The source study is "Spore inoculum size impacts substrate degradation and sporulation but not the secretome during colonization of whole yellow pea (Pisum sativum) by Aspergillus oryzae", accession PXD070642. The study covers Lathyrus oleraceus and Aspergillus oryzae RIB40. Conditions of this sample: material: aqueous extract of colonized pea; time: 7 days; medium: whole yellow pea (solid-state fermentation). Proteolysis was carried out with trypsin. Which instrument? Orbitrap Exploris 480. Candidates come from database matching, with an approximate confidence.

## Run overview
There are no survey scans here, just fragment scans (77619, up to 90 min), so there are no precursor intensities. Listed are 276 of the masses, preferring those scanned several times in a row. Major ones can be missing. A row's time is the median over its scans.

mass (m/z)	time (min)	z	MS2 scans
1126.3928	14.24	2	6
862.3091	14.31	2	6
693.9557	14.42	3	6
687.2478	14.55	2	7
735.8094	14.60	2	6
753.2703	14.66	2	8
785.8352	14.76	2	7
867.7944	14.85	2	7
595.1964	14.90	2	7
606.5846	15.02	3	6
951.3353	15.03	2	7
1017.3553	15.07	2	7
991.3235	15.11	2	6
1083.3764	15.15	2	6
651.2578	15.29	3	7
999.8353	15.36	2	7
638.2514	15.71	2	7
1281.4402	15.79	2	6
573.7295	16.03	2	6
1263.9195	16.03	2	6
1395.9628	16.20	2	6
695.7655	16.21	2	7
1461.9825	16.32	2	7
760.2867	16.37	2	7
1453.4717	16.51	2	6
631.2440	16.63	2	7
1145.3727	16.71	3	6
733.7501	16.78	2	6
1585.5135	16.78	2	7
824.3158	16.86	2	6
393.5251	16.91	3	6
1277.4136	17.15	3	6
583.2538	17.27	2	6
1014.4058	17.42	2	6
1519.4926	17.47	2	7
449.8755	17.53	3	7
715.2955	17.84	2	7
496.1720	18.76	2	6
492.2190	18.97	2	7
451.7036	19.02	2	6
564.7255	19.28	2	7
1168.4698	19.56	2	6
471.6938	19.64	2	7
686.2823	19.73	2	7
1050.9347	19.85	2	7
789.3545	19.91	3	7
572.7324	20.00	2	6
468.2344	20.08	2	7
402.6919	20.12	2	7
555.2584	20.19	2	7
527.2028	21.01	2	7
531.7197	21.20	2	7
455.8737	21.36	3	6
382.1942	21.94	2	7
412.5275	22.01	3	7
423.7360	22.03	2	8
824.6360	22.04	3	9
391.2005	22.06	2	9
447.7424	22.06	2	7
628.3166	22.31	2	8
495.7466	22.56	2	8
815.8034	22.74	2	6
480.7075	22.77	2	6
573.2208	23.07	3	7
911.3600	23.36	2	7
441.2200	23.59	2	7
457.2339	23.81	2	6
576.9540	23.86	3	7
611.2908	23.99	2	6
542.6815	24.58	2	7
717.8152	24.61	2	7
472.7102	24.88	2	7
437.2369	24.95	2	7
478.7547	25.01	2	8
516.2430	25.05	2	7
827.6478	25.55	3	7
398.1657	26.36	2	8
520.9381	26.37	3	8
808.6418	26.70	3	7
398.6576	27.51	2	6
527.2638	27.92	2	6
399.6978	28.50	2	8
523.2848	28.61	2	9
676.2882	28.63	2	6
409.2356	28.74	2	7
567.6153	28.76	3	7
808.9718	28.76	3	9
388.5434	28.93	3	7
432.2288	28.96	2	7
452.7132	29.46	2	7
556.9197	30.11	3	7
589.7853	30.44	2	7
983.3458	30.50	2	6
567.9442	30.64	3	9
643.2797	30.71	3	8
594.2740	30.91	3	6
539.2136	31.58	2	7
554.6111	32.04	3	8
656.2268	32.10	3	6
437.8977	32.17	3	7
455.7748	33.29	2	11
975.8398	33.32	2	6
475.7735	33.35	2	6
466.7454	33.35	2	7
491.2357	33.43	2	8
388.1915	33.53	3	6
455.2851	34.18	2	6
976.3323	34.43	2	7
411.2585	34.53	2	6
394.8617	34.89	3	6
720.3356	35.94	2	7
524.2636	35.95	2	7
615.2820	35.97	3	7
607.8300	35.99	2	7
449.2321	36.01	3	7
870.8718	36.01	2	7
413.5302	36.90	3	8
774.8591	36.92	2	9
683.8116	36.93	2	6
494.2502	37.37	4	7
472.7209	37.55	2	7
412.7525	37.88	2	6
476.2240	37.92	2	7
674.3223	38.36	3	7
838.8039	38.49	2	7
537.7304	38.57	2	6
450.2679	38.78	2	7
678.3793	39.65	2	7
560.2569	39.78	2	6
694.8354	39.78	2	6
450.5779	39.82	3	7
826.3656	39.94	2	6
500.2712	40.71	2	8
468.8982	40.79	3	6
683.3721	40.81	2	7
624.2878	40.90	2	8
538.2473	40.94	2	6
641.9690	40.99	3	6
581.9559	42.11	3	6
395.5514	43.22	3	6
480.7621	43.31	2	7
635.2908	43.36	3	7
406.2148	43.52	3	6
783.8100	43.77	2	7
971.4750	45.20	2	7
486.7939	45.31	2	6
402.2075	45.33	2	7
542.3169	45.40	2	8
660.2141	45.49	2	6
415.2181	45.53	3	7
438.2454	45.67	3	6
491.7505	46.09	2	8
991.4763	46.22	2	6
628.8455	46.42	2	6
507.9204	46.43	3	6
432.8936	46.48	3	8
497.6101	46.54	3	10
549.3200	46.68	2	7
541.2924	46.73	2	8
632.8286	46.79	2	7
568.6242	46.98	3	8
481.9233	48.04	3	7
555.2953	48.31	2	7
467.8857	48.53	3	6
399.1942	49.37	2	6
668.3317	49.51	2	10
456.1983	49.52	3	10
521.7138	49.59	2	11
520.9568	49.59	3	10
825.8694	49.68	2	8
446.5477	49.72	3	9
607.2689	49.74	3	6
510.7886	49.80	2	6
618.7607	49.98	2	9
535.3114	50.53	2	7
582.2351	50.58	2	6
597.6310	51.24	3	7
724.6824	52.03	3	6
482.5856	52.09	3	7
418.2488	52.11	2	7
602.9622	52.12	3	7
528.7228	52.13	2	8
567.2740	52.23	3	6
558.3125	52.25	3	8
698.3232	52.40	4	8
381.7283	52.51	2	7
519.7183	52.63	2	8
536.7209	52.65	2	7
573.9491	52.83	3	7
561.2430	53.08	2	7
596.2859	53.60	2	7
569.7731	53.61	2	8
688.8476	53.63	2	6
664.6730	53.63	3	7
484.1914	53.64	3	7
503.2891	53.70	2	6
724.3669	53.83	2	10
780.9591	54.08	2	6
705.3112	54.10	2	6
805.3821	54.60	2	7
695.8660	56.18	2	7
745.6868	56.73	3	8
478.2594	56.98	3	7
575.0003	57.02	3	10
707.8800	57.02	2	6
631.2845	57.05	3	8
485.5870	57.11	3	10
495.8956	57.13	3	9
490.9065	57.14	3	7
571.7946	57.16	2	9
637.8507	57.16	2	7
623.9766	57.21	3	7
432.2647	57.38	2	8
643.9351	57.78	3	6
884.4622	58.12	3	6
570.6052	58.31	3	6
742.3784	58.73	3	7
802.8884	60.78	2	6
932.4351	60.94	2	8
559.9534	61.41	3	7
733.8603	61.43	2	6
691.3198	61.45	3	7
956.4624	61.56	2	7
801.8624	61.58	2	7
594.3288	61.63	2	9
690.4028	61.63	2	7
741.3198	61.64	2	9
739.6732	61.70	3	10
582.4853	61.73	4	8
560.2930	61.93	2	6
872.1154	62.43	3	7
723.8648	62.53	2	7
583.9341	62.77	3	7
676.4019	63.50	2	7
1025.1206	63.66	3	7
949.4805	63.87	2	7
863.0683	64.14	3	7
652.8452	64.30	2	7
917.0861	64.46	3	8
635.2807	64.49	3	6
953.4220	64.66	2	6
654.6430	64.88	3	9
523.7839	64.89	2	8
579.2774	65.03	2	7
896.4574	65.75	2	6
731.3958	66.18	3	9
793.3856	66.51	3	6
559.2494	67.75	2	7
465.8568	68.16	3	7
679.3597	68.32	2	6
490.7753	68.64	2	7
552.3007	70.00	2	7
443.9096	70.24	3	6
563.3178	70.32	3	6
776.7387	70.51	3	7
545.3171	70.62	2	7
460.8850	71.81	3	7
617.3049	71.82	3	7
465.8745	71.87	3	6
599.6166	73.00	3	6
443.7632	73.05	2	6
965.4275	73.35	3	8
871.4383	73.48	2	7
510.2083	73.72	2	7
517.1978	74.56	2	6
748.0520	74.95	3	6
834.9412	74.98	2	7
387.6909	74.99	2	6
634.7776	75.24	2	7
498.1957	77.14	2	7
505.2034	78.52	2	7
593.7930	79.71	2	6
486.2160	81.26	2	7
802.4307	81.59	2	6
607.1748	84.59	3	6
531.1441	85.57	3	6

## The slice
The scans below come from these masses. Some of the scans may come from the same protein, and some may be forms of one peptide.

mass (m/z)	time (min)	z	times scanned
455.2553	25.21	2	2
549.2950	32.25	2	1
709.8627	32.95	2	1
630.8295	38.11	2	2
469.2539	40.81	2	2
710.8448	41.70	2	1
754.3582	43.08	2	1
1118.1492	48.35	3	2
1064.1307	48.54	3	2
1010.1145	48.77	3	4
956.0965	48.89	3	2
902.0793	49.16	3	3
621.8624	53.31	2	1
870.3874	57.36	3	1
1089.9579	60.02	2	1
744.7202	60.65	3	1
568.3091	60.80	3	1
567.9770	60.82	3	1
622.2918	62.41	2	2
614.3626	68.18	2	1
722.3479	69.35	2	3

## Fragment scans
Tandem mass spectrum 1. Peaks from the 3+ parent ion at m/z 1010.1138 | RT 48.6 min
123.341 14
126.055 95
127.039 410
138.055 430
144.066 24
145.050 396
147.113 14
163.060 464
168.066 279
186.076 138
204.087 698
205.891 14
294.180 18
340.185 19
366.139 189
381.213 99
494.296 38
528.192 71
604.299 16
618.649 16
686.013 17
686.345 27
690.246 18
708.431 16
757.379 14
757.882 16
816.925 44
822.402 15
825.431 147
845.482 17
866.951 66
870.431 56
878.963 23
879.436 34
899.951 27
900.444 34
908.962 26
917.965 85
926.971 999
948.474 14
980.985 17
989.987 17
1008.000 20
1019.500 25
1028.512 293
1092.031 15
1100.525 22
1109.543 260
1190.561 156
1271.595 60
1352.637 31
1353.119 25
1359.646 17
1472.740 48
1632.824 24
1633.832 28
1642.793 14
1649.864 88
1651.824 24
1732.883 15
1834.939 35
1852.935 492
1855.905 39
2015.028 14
Peptide matches:
* LPEYTSN(+1378.48)HTLISFK | very likely
Source protein: Inactive AA13 family lytic polysaccharide monooxygenase (AA13, Q2U8Y3)
Explained peaks:
ox HexNAc fragment 138.06
ox HexNAc fragment 144.07
y1 147.11
ox HexNAc-2H2O 168.07
ox HexNAc-H2O 186.08
ox HexNAc 204.09
y2 294.18
b3 340.19
ox HexHexNAc 366.14
y3 381.21
y4 494.30
ox Hex2HexNAc 528.19
b5 604.30
Y2^3 686.01
Y2^3 isotope 686.35
y6 708.43
Y0^2 825.43
y7 845.48
Y1^2 926.97
Y2^2 1028.51
Y3^2 1109.54
Y4^2 1190.56
Y5^2 1271.60
Y0 1649.86
Y1 1852.94

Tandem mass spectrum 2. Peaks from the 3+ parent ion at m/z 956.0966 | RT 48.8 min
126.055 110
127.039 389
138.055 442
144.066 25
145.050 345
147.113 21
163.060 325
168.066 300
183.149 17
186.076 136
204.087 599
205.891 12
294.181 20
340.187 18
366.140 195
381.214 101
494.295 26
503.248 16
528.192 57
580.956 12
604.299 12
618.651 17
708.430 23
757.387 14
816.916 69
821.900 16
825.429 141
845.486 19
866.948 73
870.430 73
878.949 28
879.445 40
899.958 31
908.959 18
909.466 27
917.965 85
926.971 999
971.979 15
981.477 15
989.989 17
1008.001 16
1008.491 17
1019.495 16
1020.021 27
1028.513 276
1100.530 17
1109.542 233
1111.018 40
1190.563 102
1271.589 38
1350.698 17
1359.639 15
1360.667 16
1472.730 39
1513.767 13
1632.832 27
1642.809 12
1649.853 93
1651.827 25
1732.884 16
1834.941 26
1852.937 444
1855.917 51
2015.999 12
Peptide matches:
* LPEYTSN(+1216.42)HTLISFK | very likely
Source protein: Inactive AA13 family lytic polysaccharide monooxygenase (AA13, Q2U8Y3)
Explained peaks:
ox HexNAc fragment 138.06
ox HexNAc fragment 144.07
y1 147.11
ox HexNAc-2H2O 168.07
a2 183.15
ox HexNAc-H2O 186.08
ox HexNAc 204.09
y2 294.18
b3 340.19
ox HexHexNAc 366.14
y3 381.21
y4 494.30
b4 503.25
ox Hex2HexNAc 528.19
b5 604.30
y6 708.43
Y0^2 825.43
y7 845.49
Y1^2 926.97
Y2^2 1028.51
Y3^2 1109.54
Y4^2 1190.56
Y5^2 1271.59
Y0 1649.85
Y1 1852.94

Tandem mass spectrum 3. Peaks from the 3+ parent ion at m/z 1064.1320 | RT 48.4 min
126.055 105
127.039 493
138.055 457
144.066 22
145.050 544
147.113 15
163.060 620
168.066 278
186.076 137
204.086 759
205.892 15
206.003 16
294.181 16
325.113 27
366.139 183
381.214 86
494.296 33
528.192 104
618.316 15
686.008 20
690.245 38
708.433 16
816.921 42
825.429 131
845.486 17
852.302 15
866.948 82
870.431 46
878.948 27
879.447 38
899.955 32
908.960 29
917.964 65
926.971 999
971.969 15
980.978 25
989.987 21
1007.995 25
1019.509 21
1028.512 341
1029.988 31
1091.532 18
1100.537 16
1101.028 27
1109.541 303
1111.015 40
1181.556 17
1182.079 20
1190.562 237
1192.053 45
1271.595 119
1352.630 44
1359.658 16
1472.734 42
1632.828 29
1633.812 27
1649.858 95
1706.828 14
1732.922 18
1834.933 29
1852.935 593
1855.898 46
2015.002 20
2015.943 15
Peptide matches:
* LPEYTSN(+1540.53)HTLISFK | very likely
Source protein: Inactive AA13 family lytic polysaccharide monooxygenase (AA13, Q2U8Y3)
Explained peaks:
ox HexNAc fragment 138.06
ox HexNAc fragment 144.07
y1 147.11
ox HexNAc-2H2O 168.07
ox HexNAc-H2O 186.08
ox HexNAc 204.09
y2 294.18
ox HexHexNAc 366.14
y3 381.21
y4 494.30
ox Hex2HexNAc 528.19
Y1^3 618.32
Y2^3 686.01
y6 708.43
Y0^2 825.43
y7 845.49
Y1^2 926.97
Y2^2 1028.51
Y3^2 1109.54
Y4^2 1190.56
Y5^2 1271.60
Y0 1649.86
Y1 1852.94

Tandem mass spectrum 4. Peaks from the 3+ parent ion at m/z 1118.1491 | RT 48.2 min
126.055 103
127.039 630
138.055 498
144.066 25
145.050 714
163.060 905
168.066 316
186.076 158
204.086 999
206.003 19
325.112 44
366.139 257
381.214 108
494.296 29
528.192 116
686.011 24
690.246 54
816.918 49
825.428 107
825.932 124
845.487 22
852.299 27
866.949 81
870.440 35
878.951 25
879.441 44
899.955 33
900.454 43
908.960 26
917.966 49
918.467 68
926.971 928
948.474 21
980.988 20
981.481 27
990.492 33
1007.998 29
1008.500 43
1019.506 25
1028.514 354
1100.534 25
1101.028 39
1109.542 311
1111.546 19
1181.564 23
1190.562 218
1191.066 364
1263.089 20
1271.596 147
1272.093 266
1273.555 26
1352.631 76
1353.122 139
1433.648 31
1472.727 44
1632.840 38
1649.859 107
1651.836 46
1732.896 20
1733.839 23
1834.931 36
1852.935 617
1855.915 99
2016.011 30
Peptide matches:
* LPEYTSN(+1702.58)HTLISFK | very likely
Source protein: Inactive AA13 family lytic polysaccharide monooxygenase (AA13, Q2U8Y3)
Explained peaks:
ox HexNAc fragment 138.06
ox HexNAc fragment 144.07
ox HexNAc-2H2O 168.07
ox HexNAc-H2O 186.08
ox HexNAc 204.09
ox HexHexNAc 366.14
y3 381.21
y4 494.30
ox Hex2HexNAc 528.19
Y2^3 686.01
Y0^2 825.43
Y0^2 isotope 825.93
y7 845.49
Y1^2 926.97
Y2^2 1028.51
Y3^2 1109.54
Y4^2 1190.56
Y4^2 isotope 1191.07
Y5^2 1271.60
Y5^2 isotope 1272.09
Y0 1649.86
Y1 1852.94

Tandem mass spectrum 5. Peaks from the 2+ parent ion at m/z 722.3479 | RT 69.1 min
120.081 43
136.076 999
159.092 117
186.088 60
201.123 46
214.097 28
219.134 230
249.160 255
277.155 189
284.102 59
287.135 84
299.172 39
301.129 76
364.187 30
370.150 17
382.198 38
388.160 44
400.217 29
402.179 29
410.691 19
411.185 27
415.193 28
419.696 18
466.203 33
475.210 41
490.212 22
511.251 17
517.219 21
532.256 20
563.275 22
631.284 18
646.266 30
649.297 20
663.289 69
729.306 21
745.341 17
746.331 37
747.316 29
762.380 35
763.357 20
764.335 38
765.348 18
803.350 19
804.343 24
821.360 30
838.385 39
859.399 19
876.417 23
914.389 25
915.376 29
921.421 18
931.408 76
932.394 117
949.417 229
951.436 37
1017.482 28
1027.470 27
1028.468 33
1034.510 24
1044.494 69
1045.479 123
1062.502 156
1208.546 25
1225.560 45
Peptide matches:
* WNSFQTGQIYLS | near certain
Source protein: Inactive AA13 family lytic polysaccharide monooxygenase (AA13, Q2U8Y3)
Explained peaks:
immonium F 120.08
immonium Y 136.08
immonium W 159.09
GQ internal 186.09
y2-H2O 201.12
y2 219.13
IY-CO internal 249.16
IY internal 277.16
b2-NH3 284.10
QTG internal 287.14
GQI internal 299.17
b2 301.13
y3-H2O 364.19
b3-H2O 370.15
y3 382.20
b3 388.16
TGQI internal 400.22
QTGQ internal 415.19
b4-H2O 517.22
b5-NH3 646.27
b5 663.29
b6-H2O 746.33
b6-NH3 747.32
b6 764.34
b7-H2O 803.35
b7 821.36
a8 921.42
b8-H2O 931.41
b8-NH3 932.39
b8 949.42
a9 1034.51
b9-H2O 1044.49
b9-NH3 1045.48
b9 1062.50
b10-NH3 1208.55
b10 1225.56

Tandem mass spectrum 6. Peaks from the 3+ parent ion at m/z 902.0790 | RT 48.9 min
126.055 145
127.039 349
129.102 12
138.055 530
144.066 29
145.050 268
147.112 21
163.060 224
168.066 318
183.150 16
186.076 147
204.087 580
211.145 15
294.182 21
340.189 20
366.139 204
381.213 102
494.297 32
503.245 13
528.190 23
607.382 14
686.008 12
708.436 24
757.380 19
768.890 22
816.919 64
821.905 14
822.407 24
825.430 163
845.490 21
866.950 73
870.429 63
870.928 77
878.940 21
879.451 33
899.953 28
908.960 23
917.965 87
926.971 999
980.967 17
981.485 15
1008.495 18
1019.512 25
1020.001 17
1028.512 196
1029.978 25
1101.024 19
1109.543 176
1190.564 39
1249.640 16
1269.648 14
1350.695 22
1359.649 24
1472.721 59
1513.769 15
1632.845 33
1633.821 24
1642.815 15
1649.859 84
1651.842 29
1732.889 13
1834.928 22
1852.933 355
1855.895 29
Peptide matches:
* LPEYTSN(+1054.37)HTLISFK | very likely
Source protein: Inactive AA13 family lytic polysaccharide monooxygenase (AA13, Q2U8Y3)
Explained peaks:
y1-H2O 129.10
ox HexNAc fragment 138.06
ox HexNAc fragment 144.07
y1 147.11
ox HexNAc-2H2O 168.07
a2 183.15
ox HexNAc-H2O 186.08
ox HexNAc 204.09
b2 211.15
y2 294.18
b3 340.19
ox HexHexNAc 366.14
y3 381.21
y4 494.30
ox Hex2HexNAc 528.19
y5 607.38
Y2^3 686.01
y6 708.44
y13^2 768.89
Y0^2 825.43
y7 845.49
Y1^2 926.97
Y2^2 1028.51
Y3^2 1109.54
Y4^2 1190.56
b11 1269.65
Y0 1649.86
Y1 1852.93

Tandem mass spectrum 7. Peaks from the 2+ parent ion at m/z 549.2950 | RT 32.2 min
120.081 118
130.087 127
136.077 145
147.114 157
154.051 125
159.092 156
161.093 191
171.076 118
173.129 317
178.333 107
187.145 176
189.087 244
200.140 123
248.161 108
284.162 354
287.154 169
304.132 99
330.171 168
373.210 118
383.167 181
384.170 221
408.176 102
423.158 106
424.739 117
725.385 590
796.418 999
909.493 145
Peptide matches:
* TSIAGGYTVTK | near certain
Source protein: Inactive AA13 family lytic polysaccharide monooxygenase (AA13, Q2U8Y3)
Explained peaks:
y1-NH3 130.09
immonium Y 136.08
y1 147.11
a2 161.09
b2-H2O 171.08
b2 189.09
y2 248.16
b3-H2O 284.16
b4 373.21
y7 725.39
y8 796.42
y9 909.49

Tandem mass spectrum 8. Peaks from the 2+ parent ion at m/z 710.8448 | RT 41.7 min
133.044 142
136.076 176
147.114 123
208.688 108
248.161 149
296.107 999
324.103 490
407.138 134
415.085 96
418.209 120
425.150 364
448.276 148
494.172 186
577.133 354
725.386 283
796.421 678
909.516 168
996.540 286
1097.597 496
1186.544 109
Relative to scan 7, this peptide measures about 323.10 Da heavier. Shared peaks include scan 7's y1, y2, y7 and y8.
Peptide matches:
* C(+57.02)YTSIAGGYTVTK | near certain
Source protein: Inactive AA13 family lytic polysaccharide monooxygenase (AA13, Q2U8Y3)
Explained peaks:
a1 133.04
immonium Y 136.08
y1 147.11
y2 248.16
a2 296.11
b2 324.10
b3-H2O 407.14
b3 425.15
y4 448.28
b4-H2O 494.17
y7 725.39
y8 796.42
y9 909.52
y10 996.54
y11 1097.60

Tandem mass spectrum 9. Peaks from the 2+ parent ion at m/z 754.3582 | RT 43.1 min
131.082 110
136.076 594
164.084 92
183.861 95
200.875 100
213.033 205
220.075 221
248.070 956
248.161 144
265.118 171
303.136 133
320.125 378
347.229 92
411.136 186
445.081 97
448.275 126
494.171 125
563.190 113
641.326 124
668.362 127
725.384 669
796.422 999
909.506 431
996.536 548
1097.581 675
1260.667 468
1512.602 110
Against scan 8, the neutral mass is about 87.03 Da heavier. Shared peaks include that scan's y2, y4, y7, y8, y9, y10 and y11. Shifted by that mass: scan 8's b2 to 411.14 (b3 here).
Peptide matches:
* SC(+57.02)YTSIAGGYTVTK | near certain
Source protein: Inactive AA13 family lytic polysaccharide monooxygenase (AA13, Q2U8Y3)
Explained peaks:
immonium Y 136.08
a2 220.08
b2 248.07
y2 248.16
YT internal 265.12
y3 347.23
b3 411.14
y4 448.28
b4-H2O 494.17
y6 668.36
y7 725.38
y8 796.42
y9 909.51
y10 996.54
y11 1097.58

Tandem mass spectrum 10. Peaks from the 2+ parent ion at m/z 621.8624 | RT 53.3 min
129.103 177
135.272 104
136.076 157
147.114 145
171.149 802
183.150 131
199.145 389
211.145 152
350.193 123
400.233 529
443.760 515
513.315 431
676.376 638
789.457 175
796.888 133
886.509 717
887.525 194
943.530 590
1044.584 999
Peptide matches:
* VVTGPLYLPQR | near certain
Source protein: Endonuclease (AO090011000825, Q2TZJ8)
Explained peaks:
immonium Y 136.08
a2 171.15
PL-CO internal 183.15
b2 199.15
PL internal 211.15
y3 400.23
y7^2 443.76
y4 513.32
y5 676.38
y6 789.46
y7 886.51
y8 943.53
y9 1044.58

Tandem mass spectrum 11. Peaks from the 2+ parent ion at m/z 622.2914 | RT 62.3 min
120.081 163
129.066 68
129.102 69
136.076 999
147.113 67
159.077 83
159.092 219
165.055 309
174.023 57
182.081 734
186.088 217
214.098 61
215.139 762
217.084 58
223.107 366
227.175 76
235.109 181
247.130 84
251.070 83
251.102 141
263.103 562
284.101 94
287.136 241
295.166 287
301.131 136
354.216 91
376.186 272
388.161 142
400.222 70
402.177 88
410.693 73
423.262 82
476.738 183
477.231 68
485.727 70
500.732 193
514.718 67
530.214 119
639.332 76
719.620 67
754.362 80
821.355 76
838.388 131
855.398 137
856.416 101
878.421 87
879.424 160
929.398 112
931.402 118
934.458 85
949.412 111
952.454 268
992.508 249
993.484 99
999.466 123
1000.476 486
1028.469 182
Compared with scan 5, the neutral mass is about 200.11 Da lighter. Shared peaks include scan 5's b2, b3, b7 and b8. Moved by the same mass: scan 5's y3 to 182.08 (y1 here).
Peptide matches:
* WNSFQTGQIY | near certain
Source protein: Inactive AA13 family lytic polysaccharide monooxygenase (AA13, Q2U8Y3)
Explained peaks:
immonium F 120.08
immonium Y 136.08
immonium W 159.09
y1 182.08
b2-NH3 284.10
QTG internal 287.14
y2 295.17
b2 301.13
b3 388.16
b7 821.36
y7 856.42
b8-H2O 931.40
b8 949.41

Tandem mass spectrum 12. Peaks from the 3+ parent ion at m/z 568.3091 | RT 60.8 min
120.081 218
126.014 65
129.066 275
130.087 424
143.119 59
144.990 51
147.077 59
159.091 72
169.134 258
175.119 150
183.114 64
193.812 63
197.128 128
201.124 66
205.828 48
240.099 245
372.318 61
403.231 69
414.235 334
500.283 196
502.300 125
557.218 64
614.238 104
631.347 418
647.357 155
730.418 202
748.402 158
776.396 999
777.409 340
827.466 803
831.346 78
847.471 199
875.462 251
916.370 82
Peptide matches:
* RLTEFEVPVEVVER picked at isotope +1 | near certain
Source protein: Endonuclease (AO090011000825, Q2TZJ8)
Explained peaks:
immonium F 120.08
VP-CO internal 169.13
y1 175.12
VP internal 197.13
y3 403.23
y7^2 414.24
b4 500.28
y4 502.30
y5 631.35
b5 647.36
y6 730.42
a6 748.40
b6 776.40
y7 827.47
a7 847.47
b7 875.46

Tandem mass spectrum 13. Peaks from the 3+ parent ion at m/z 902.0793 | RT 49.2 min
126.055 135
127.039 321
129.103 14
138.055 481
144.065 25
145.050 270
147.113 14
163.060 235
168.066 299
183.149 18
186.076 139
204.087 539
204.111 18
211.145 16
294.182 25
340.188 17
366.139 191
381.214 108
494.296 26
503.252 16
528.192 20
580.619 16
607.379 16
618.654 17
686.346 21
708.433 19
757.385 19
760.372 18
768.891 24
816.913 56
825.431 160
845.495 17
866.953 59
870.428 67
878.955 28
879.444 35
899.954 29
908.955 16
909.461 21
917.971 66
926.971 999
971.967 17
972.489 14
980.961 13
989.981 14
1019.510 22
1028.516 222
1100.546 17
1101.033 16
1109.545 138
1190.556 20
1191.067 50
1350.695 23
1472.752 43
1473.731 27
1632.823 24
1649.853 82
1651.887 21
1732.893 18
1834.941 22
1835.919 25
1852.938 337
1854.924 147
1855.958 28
Peptide matches:
* LPEYTSN(+1054.37)HTLISFK | very likely
Source protein: Inactive AA13 family lytic polysaccharide monooxygenase (AA13, Q2U8Y3)
Explained peaks:
y1-H2O 129.10
ox HexNAc fragment 138.06
ox HexNAc fragment 144.07
y1 147.11
ox HexNAc-2H2O 168.07
a2 183.15
ox HexNAc-H2O 186.08
ox HexNAc 204.09
b2 211.15
y2 294.18
b3 340.19
ox HexHexNAc 366.14
y3 381.21
y4 494.30
b4 503.25
ox Hex2HexNAc 528.19
y5 607.38
y6 708.43
y13-NH3^2 760.37
y13^2 768.89
Y0^2 825.43
y7 845.50
Y1^2 926.97
Y2^2 1028.52
Y3^2 1109.55
Y4^2 1190.56
Y4^2 isotope 1191.07
Y0 1649.85
Y1 1852.94

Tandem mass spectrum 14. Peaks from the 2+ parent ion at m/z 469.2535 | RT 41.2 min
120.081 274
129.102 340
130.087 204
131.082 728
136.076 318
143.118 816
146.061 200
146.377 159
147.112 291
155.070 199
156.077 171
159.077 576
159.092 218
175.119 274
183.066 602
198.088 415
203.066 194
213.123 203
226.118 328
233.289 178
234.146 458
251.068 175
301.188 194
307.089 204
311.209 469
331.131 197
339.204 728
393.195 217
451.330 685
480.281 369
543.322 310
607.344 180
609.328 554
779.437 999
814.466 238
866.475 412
Peptide matches:
* ASGLEFVSK | near certain
Source protein: Endonuclease (AO090011000825, Q2TZJ8)
Explained peaks:
immonium F 120.08
y1-H2O 129.10
y1-NH3 130.09
a2 131.08
y1 147.11
b2 159.08
b3-H2O 198.09
y2 234.15
y4 480.28
y5 609.33
y7 779.44
y8 866.48

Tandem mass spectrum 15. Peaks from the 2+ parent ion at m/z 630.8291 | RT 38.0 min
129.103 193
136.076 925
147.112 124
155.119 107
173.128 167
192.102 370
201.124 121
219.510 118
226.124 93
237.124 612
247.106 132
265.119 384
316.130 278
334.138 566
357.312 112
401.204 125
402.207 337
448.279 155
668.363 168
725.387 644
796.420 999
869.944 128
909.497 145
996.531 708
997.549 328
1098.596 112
Compared with scan 8, the neutral mass is about 160.03 Da lighter. Recurring here: that scan's y1, y4, y7, y8, y9 and y10. Shifted by that mass: that scan's b3 to 265.12 (b2 here).
Peptide matches:
* YTSIAGGYTVTK | near certain
Source protein: Inactive AA13 family lytic polysaccharide monooxygenase (AA13, Q2U8Y3)
Explained peaks:
y1-H2O 129.10
immonium Y 136.08
y1 147.11
SI-CO internal 173.13
SI internal 201.12
a2 237.12
b2-H2O 247.11
b2 265.12
b3-H2O 334.14
y4 448.28
y6 668.36
y7 725.39
y8 796.42
y9 909.50
y10 996.53

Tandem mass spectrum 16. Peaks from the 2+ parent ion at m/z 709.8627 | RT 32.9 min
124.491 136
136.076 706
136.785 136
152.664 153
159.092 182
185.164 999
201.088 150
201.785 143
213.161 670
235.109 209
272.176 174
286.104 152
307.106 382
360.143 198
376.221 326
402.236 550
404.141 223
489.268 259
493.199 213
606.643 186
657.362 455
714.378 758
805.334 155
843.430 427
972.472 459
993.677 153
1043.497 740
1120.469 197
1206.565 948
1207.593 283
Peptide matches:
* VIYAEEGPASPTGK | near certain
Source protein: Endonuclease (AO090011000825, Q2TZJ8)
Explained peaks:
immonium Y 136.08
a2 185.16
AE internal 201.09
b2 213.16
YA internal 235.11
b3 376.22
y4 402.24
y5 489.27
YAEE internal 493.20
y7 657.36
y8 714.38
y9 843.43
y10 972.47
y11 1043.50
y12 1206.57

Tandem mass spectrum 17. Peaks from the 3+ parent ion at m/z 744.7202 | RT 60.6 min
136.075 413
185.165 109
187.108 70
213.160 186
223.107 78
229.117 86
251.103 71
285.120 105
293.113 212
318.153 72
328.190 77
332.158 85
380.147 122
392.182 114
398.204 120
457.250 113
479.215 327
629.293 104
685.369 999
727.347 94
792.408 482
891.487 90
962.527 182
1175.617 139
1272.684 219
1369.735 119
Peptide matches:
* VSYEVIGNPPNVAVPTHFYK picked at isotope +1 | very likely
Source protein: Endonuclease (AO090011000825, Q2TZJ8)
Explained peaks:
immonium Y 136.08
VI-CO internal 185.17
b2 187.11
VI internal 213.16
SY-CO internal 223.11
EV internal 229.12
SY internal 251.10
YE internal 293.11
b3-H2O 332.16
SYE internal 380.15
YEV internal 392.18
y3 457.25
b4 479.22
y12^2 685.37
y6 792.41
y7 891.49
y8 962.53
y10 1175.62
y11 1272.68
y12 1369.74

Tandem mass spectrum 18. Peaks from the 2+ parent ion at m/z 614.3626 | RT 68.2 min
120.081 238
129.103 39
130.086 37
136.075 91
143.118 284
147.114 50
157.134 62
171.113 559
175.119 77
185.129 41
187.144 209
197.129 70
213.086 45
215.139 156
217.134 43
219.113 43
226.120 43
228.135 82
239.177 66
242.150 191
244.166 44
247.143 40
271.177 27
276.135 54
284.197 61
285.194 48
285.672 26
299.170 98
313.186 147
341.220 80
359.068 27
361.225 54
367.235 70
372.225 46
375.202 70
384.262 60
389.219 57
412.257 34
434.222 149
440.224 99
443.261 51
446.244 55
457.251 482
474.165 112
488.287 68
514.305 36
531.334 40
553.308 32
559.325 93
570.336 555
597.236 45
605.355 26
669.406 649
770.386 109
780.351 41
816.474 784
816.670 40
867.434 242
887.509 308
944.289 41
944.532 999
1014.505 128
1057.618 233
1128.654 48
Peptide matches:
* VALGAFVLPNAR | near certain
Source protein: Endonuclease (AO090011000825, Q2TZJ8)
Explained peaks:
immonium F 120.08
a2 143.12
AL-CO internal 157.13
b2 171.11
y1 175.12
AL internal 185.13
AF internal 219.11
ALG internal 242.15
FV internal 247.14
GAF internal 276.14
b3 284.20
ALGA internal 313.19
b4 341.22
GAFV internal 375.20
a5 384.26
LGAF internal 389.22
b5 412.26
y4-NH3 440.22
y4 457.25
a6 531.33
y5-NH3 553.31
b6 559.33
y5 570.34
prec-H2O^2 605.36
y6 669.41
y7 816.47
y8 887.51
y9 944.53
y10 1057.62
y11 1128.65

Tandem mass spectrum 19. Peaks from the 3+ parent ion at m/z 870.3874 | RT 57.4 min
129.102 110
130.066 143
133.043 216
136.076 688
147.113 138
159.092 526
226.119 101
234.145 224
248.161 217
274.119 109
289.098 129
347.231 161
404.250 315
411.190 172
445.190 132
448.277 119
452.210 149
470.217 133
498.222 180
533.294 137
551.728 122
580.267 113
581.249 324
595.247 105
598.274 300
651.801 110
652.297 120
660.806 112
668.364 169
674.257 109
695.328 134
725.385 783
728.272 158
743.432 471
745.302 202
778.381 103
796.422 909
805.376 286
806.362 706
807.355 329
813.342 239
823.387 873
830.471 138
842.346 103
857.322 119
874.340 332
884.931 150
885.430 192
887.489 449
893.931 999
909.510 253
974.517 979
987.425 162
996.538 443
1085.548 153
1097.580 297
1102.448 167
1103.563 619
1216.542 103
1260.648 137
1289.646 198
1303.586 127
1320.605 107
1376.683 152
Relative to scan 9, this peptide measures about 1101.44 Da heavier. The peaks in common include that scan's y3, y4, y6, y7, y8, y9, y10 and y11.
Peptide matches:
* C(+57.02)QGVDNAELN(+0.98)SC(+57.02)YTSIAGGYTVTK | near certain
Source protein: Inactive AA13 family lytic polysaccharide monooxygenase (AA13, Q2U8Y3)
Explained peaks:
y1-H2O 129.10
a1 133.04
immonium Y 136.08
y1 147.11
y2 248.16
b2 289.10
y3 347.23
b4 445.19
y4 448.28
y6 668.36
b6 674.26
y7 725.39
b7-NH3 728.27
b7 745.30
y8 796.42
b8-NH3 857.32
b8 874.34
y9 909.51
b9 987.43
y10 996.54
y11 1097.58
b10 1102.45
y23-NH3^2 1216.54
y12 1260.65

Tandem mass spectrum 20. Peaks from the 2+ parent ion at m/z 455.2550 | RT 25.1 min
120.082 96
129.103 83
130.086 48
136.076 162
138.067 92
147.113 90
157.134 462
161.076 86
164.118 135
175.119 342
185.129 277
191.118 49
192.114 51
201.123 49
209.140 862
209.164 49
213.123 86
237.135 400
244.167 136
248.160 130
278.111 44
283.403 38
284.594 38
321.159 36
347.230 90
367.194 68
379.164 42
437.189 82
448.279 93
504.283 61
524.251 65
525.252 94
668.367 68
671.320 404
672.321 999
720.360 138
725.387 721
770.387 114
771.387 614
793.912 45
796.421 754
Compared with scan 7, the neutral mass is about 188.08 Da lighter. Shared peaks include scan 7's y1, y2, y7 and y8. Moved by the same mass: that scan's b4 to 185.13 (b2 here).
Peptide matches:
* IAGGYTVTK | near certain
Source protein: Inactive AA13 family lytic polysaccharide monooxygenase (AA13, Q2U8Y3)
Explained peaks:
y1-H2O 129.10
y1-NH3 130.09
immonium Y 136.08
y1 147.11
a2 157.13
b2 185.13
y2 248.16
y3 347.23
GGYT internal 379.16
y4 448.28
y6 668.37
y7 725.39
y8 796.42

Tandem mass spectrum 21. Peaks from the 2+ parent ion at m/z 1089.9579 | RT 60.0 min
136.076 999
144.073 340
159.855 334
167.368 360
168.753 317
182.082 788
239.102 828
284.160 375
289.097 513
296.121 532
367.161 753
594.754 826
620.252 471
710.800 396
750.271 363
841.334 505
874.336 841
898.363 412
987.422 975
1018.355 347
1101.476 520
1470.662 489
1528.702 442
Compared with scan 19, this peptide measures about 430.24 Da lighter. Shared peaks include that scan's b2, b8 and b9.
Peptide matches:
* C(+57.02)QGVDNAELNSC(+57.02)YTSIAGGY | very likely
Source protein: Inactive AA13 family lytic polysaccharide monooxygenase (AA13, Q2U8Y3)
Explained peaks:
immonium Y 136.08
y1 182.08
y2 239.10
b2 289.10
y3 296.12
y4 367.16
b8 874.34
b9 987.42

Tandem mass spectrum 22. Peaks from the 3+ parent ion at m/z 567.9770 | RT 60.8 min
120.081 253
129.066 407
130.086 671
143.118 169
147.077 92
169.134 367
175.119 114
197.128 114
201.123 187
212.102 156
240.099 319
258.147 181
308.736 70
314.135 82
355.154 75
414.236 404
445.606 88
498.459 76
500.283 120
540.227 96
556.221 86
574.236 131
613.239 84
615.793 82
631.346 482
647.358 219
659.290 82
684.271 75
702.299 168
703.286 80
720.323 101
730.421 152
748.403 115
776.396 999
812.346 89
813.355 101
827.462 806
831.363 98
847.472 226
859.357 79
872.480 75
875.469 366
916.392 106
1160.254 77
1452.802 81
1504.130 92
Peptide matches:
* RLTEFEVPVEVVER | near certain
Source protein: Endonuclease (AO090011000825, Q2TZJ8)
Explained peaks:
immonium F 120.08
VP-CO internal 169.13
y1 175.12
VP internal 197.13
y7^2 414.24
b4 500.28
y5 631.35
b5 647.36
y6 730.42
a6 748.40
b6 776.40
y7 827.46
a7 847.47
b7 875.47

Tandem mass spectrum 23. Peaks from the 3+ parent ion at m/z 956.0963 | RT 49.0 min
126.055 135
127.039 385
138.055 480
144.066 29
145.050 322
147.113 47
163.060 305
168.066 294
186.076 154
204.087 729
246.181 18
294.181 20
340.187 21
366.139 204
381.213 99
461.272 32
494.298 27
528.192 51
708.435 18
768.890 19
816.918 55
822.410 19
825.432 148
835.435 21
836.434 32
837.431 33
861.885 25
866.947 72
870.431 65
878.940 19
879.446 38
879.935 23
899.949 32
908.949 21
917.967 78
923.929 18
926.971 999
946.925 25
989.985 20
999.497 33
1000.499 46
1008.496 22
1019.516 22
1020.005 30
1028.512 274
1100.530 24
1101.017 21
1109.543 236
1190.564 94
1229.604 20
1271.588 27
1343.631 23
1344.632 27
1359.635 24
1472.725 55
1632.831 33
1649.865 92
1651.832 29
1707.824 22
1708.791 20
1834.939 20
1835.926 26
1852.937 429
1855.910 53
Peptide matches:
* LPEYTSN(+1216.42)HTLISFK | very likely
Source protein: Inactive AA13 family lytic polysaccharide monooxygenase (AA13, Q2U8Y3)
Explained peaks:
ox HexNAc fragment 138.06
ox HexNAc fragment 144.07
y1 147.11
ox HexNAc-2H2O 168.07
ox HexNAc-H2O 186.08
ox HexNAc 204.09
y2 294.18
b3 340.19
ox HexHexNAc 366.14
y3 381.21
y4 494.30
ox Hex2HexNAc 528.19
y6 708.44
y13^2 768.89
Y0^2 825.43
Y1^2 926.97
Y2^2 1028.51
Y3^2 1109.54
Y4^2 1190.56
Y5^2 1271.59
Y0 1649.87
Y1 1852.94

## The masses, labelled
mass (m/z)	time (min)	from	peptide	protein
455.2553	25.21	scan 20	IAGGYTVTK	AA13
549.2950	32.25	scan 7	TSIAGGYTVTK	AA13
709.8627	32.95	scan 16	VIYAEEGPASPTGK	Endonuclease (Q2TZJ8)
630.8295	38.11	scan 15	YTSIAGGYTVTK	AA13
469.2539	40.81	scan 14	ASGLEFVSK	Endonuclease (Q2TZJ8)
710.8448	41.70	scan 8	C(+57.02)YTSIAGGYTVTK	AA13
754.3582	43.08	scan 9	SC(+57.02)YTSIAGGYTVTK	AA13
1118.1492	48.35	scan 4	LPEYTSN(+1702.58)HTLISFK	AA13
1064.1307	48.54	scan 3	LPEYTSN(+1540.53)HTLISFK	AA13
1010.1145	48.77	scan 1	LPEYTSN(+1378.48)HTLISFK	AA13
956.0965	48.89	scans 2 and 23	LPEYTSN(+1216.42)HTLISFK	AA13
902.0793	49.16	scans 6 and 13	LPEYTSN(+1054.37)HTLISFK	AA13
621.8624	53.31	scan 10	VVTGPLYLPQR	Endonuclease (Q2TZJ8)
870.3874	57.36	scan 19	C(+57.02)QGVDNAELN(+0.98)SC(+57.02)YTSIAGGYTVTK	AA13
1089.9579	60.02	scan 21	C(+57.02)QGVDNAELNSC(+57.02)YTSIAGGY	AA13
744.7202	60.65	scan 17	VSYEVIGNPPNVAVPTHFYK picked at isotope +1	Endonuclease (Q2TZJ8)
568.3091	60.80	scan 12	RLTEFEVPVEVVER picked at isotope +1	Endonuclease (Q2TZJ8)
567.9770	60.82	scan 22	RLTEFEVPVEVVER	Endonuclease (Q2TZJ8)
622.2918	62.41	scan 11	WNSFQTGQIY	AA13
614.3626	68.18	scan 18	VALGAFVLPNAR	Endonuclease (Q2TZJ8)
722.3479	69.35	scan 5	WNSFQTGQIYLS	AA13

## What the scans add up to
- Scans 1, 2, 3, 4, 5, 6, 7, 8, 9, 11, 13, 15, 19, 20, 21 and 23: 10 peptides of Inactive AA13 family lytic polysaccharide monooxygenase (AA13, Q2U8Y3). These scans cover residues 220-243 and 247-272 of its 279 residues.
- Scans 10, 12, 14, 16, 17, 18 and 22: 6 peptides of Endonuclease (AO090011000825, Q2TZJ8). These scans cover residues 214-224, 232-277 and 283-305 of its 334 residues.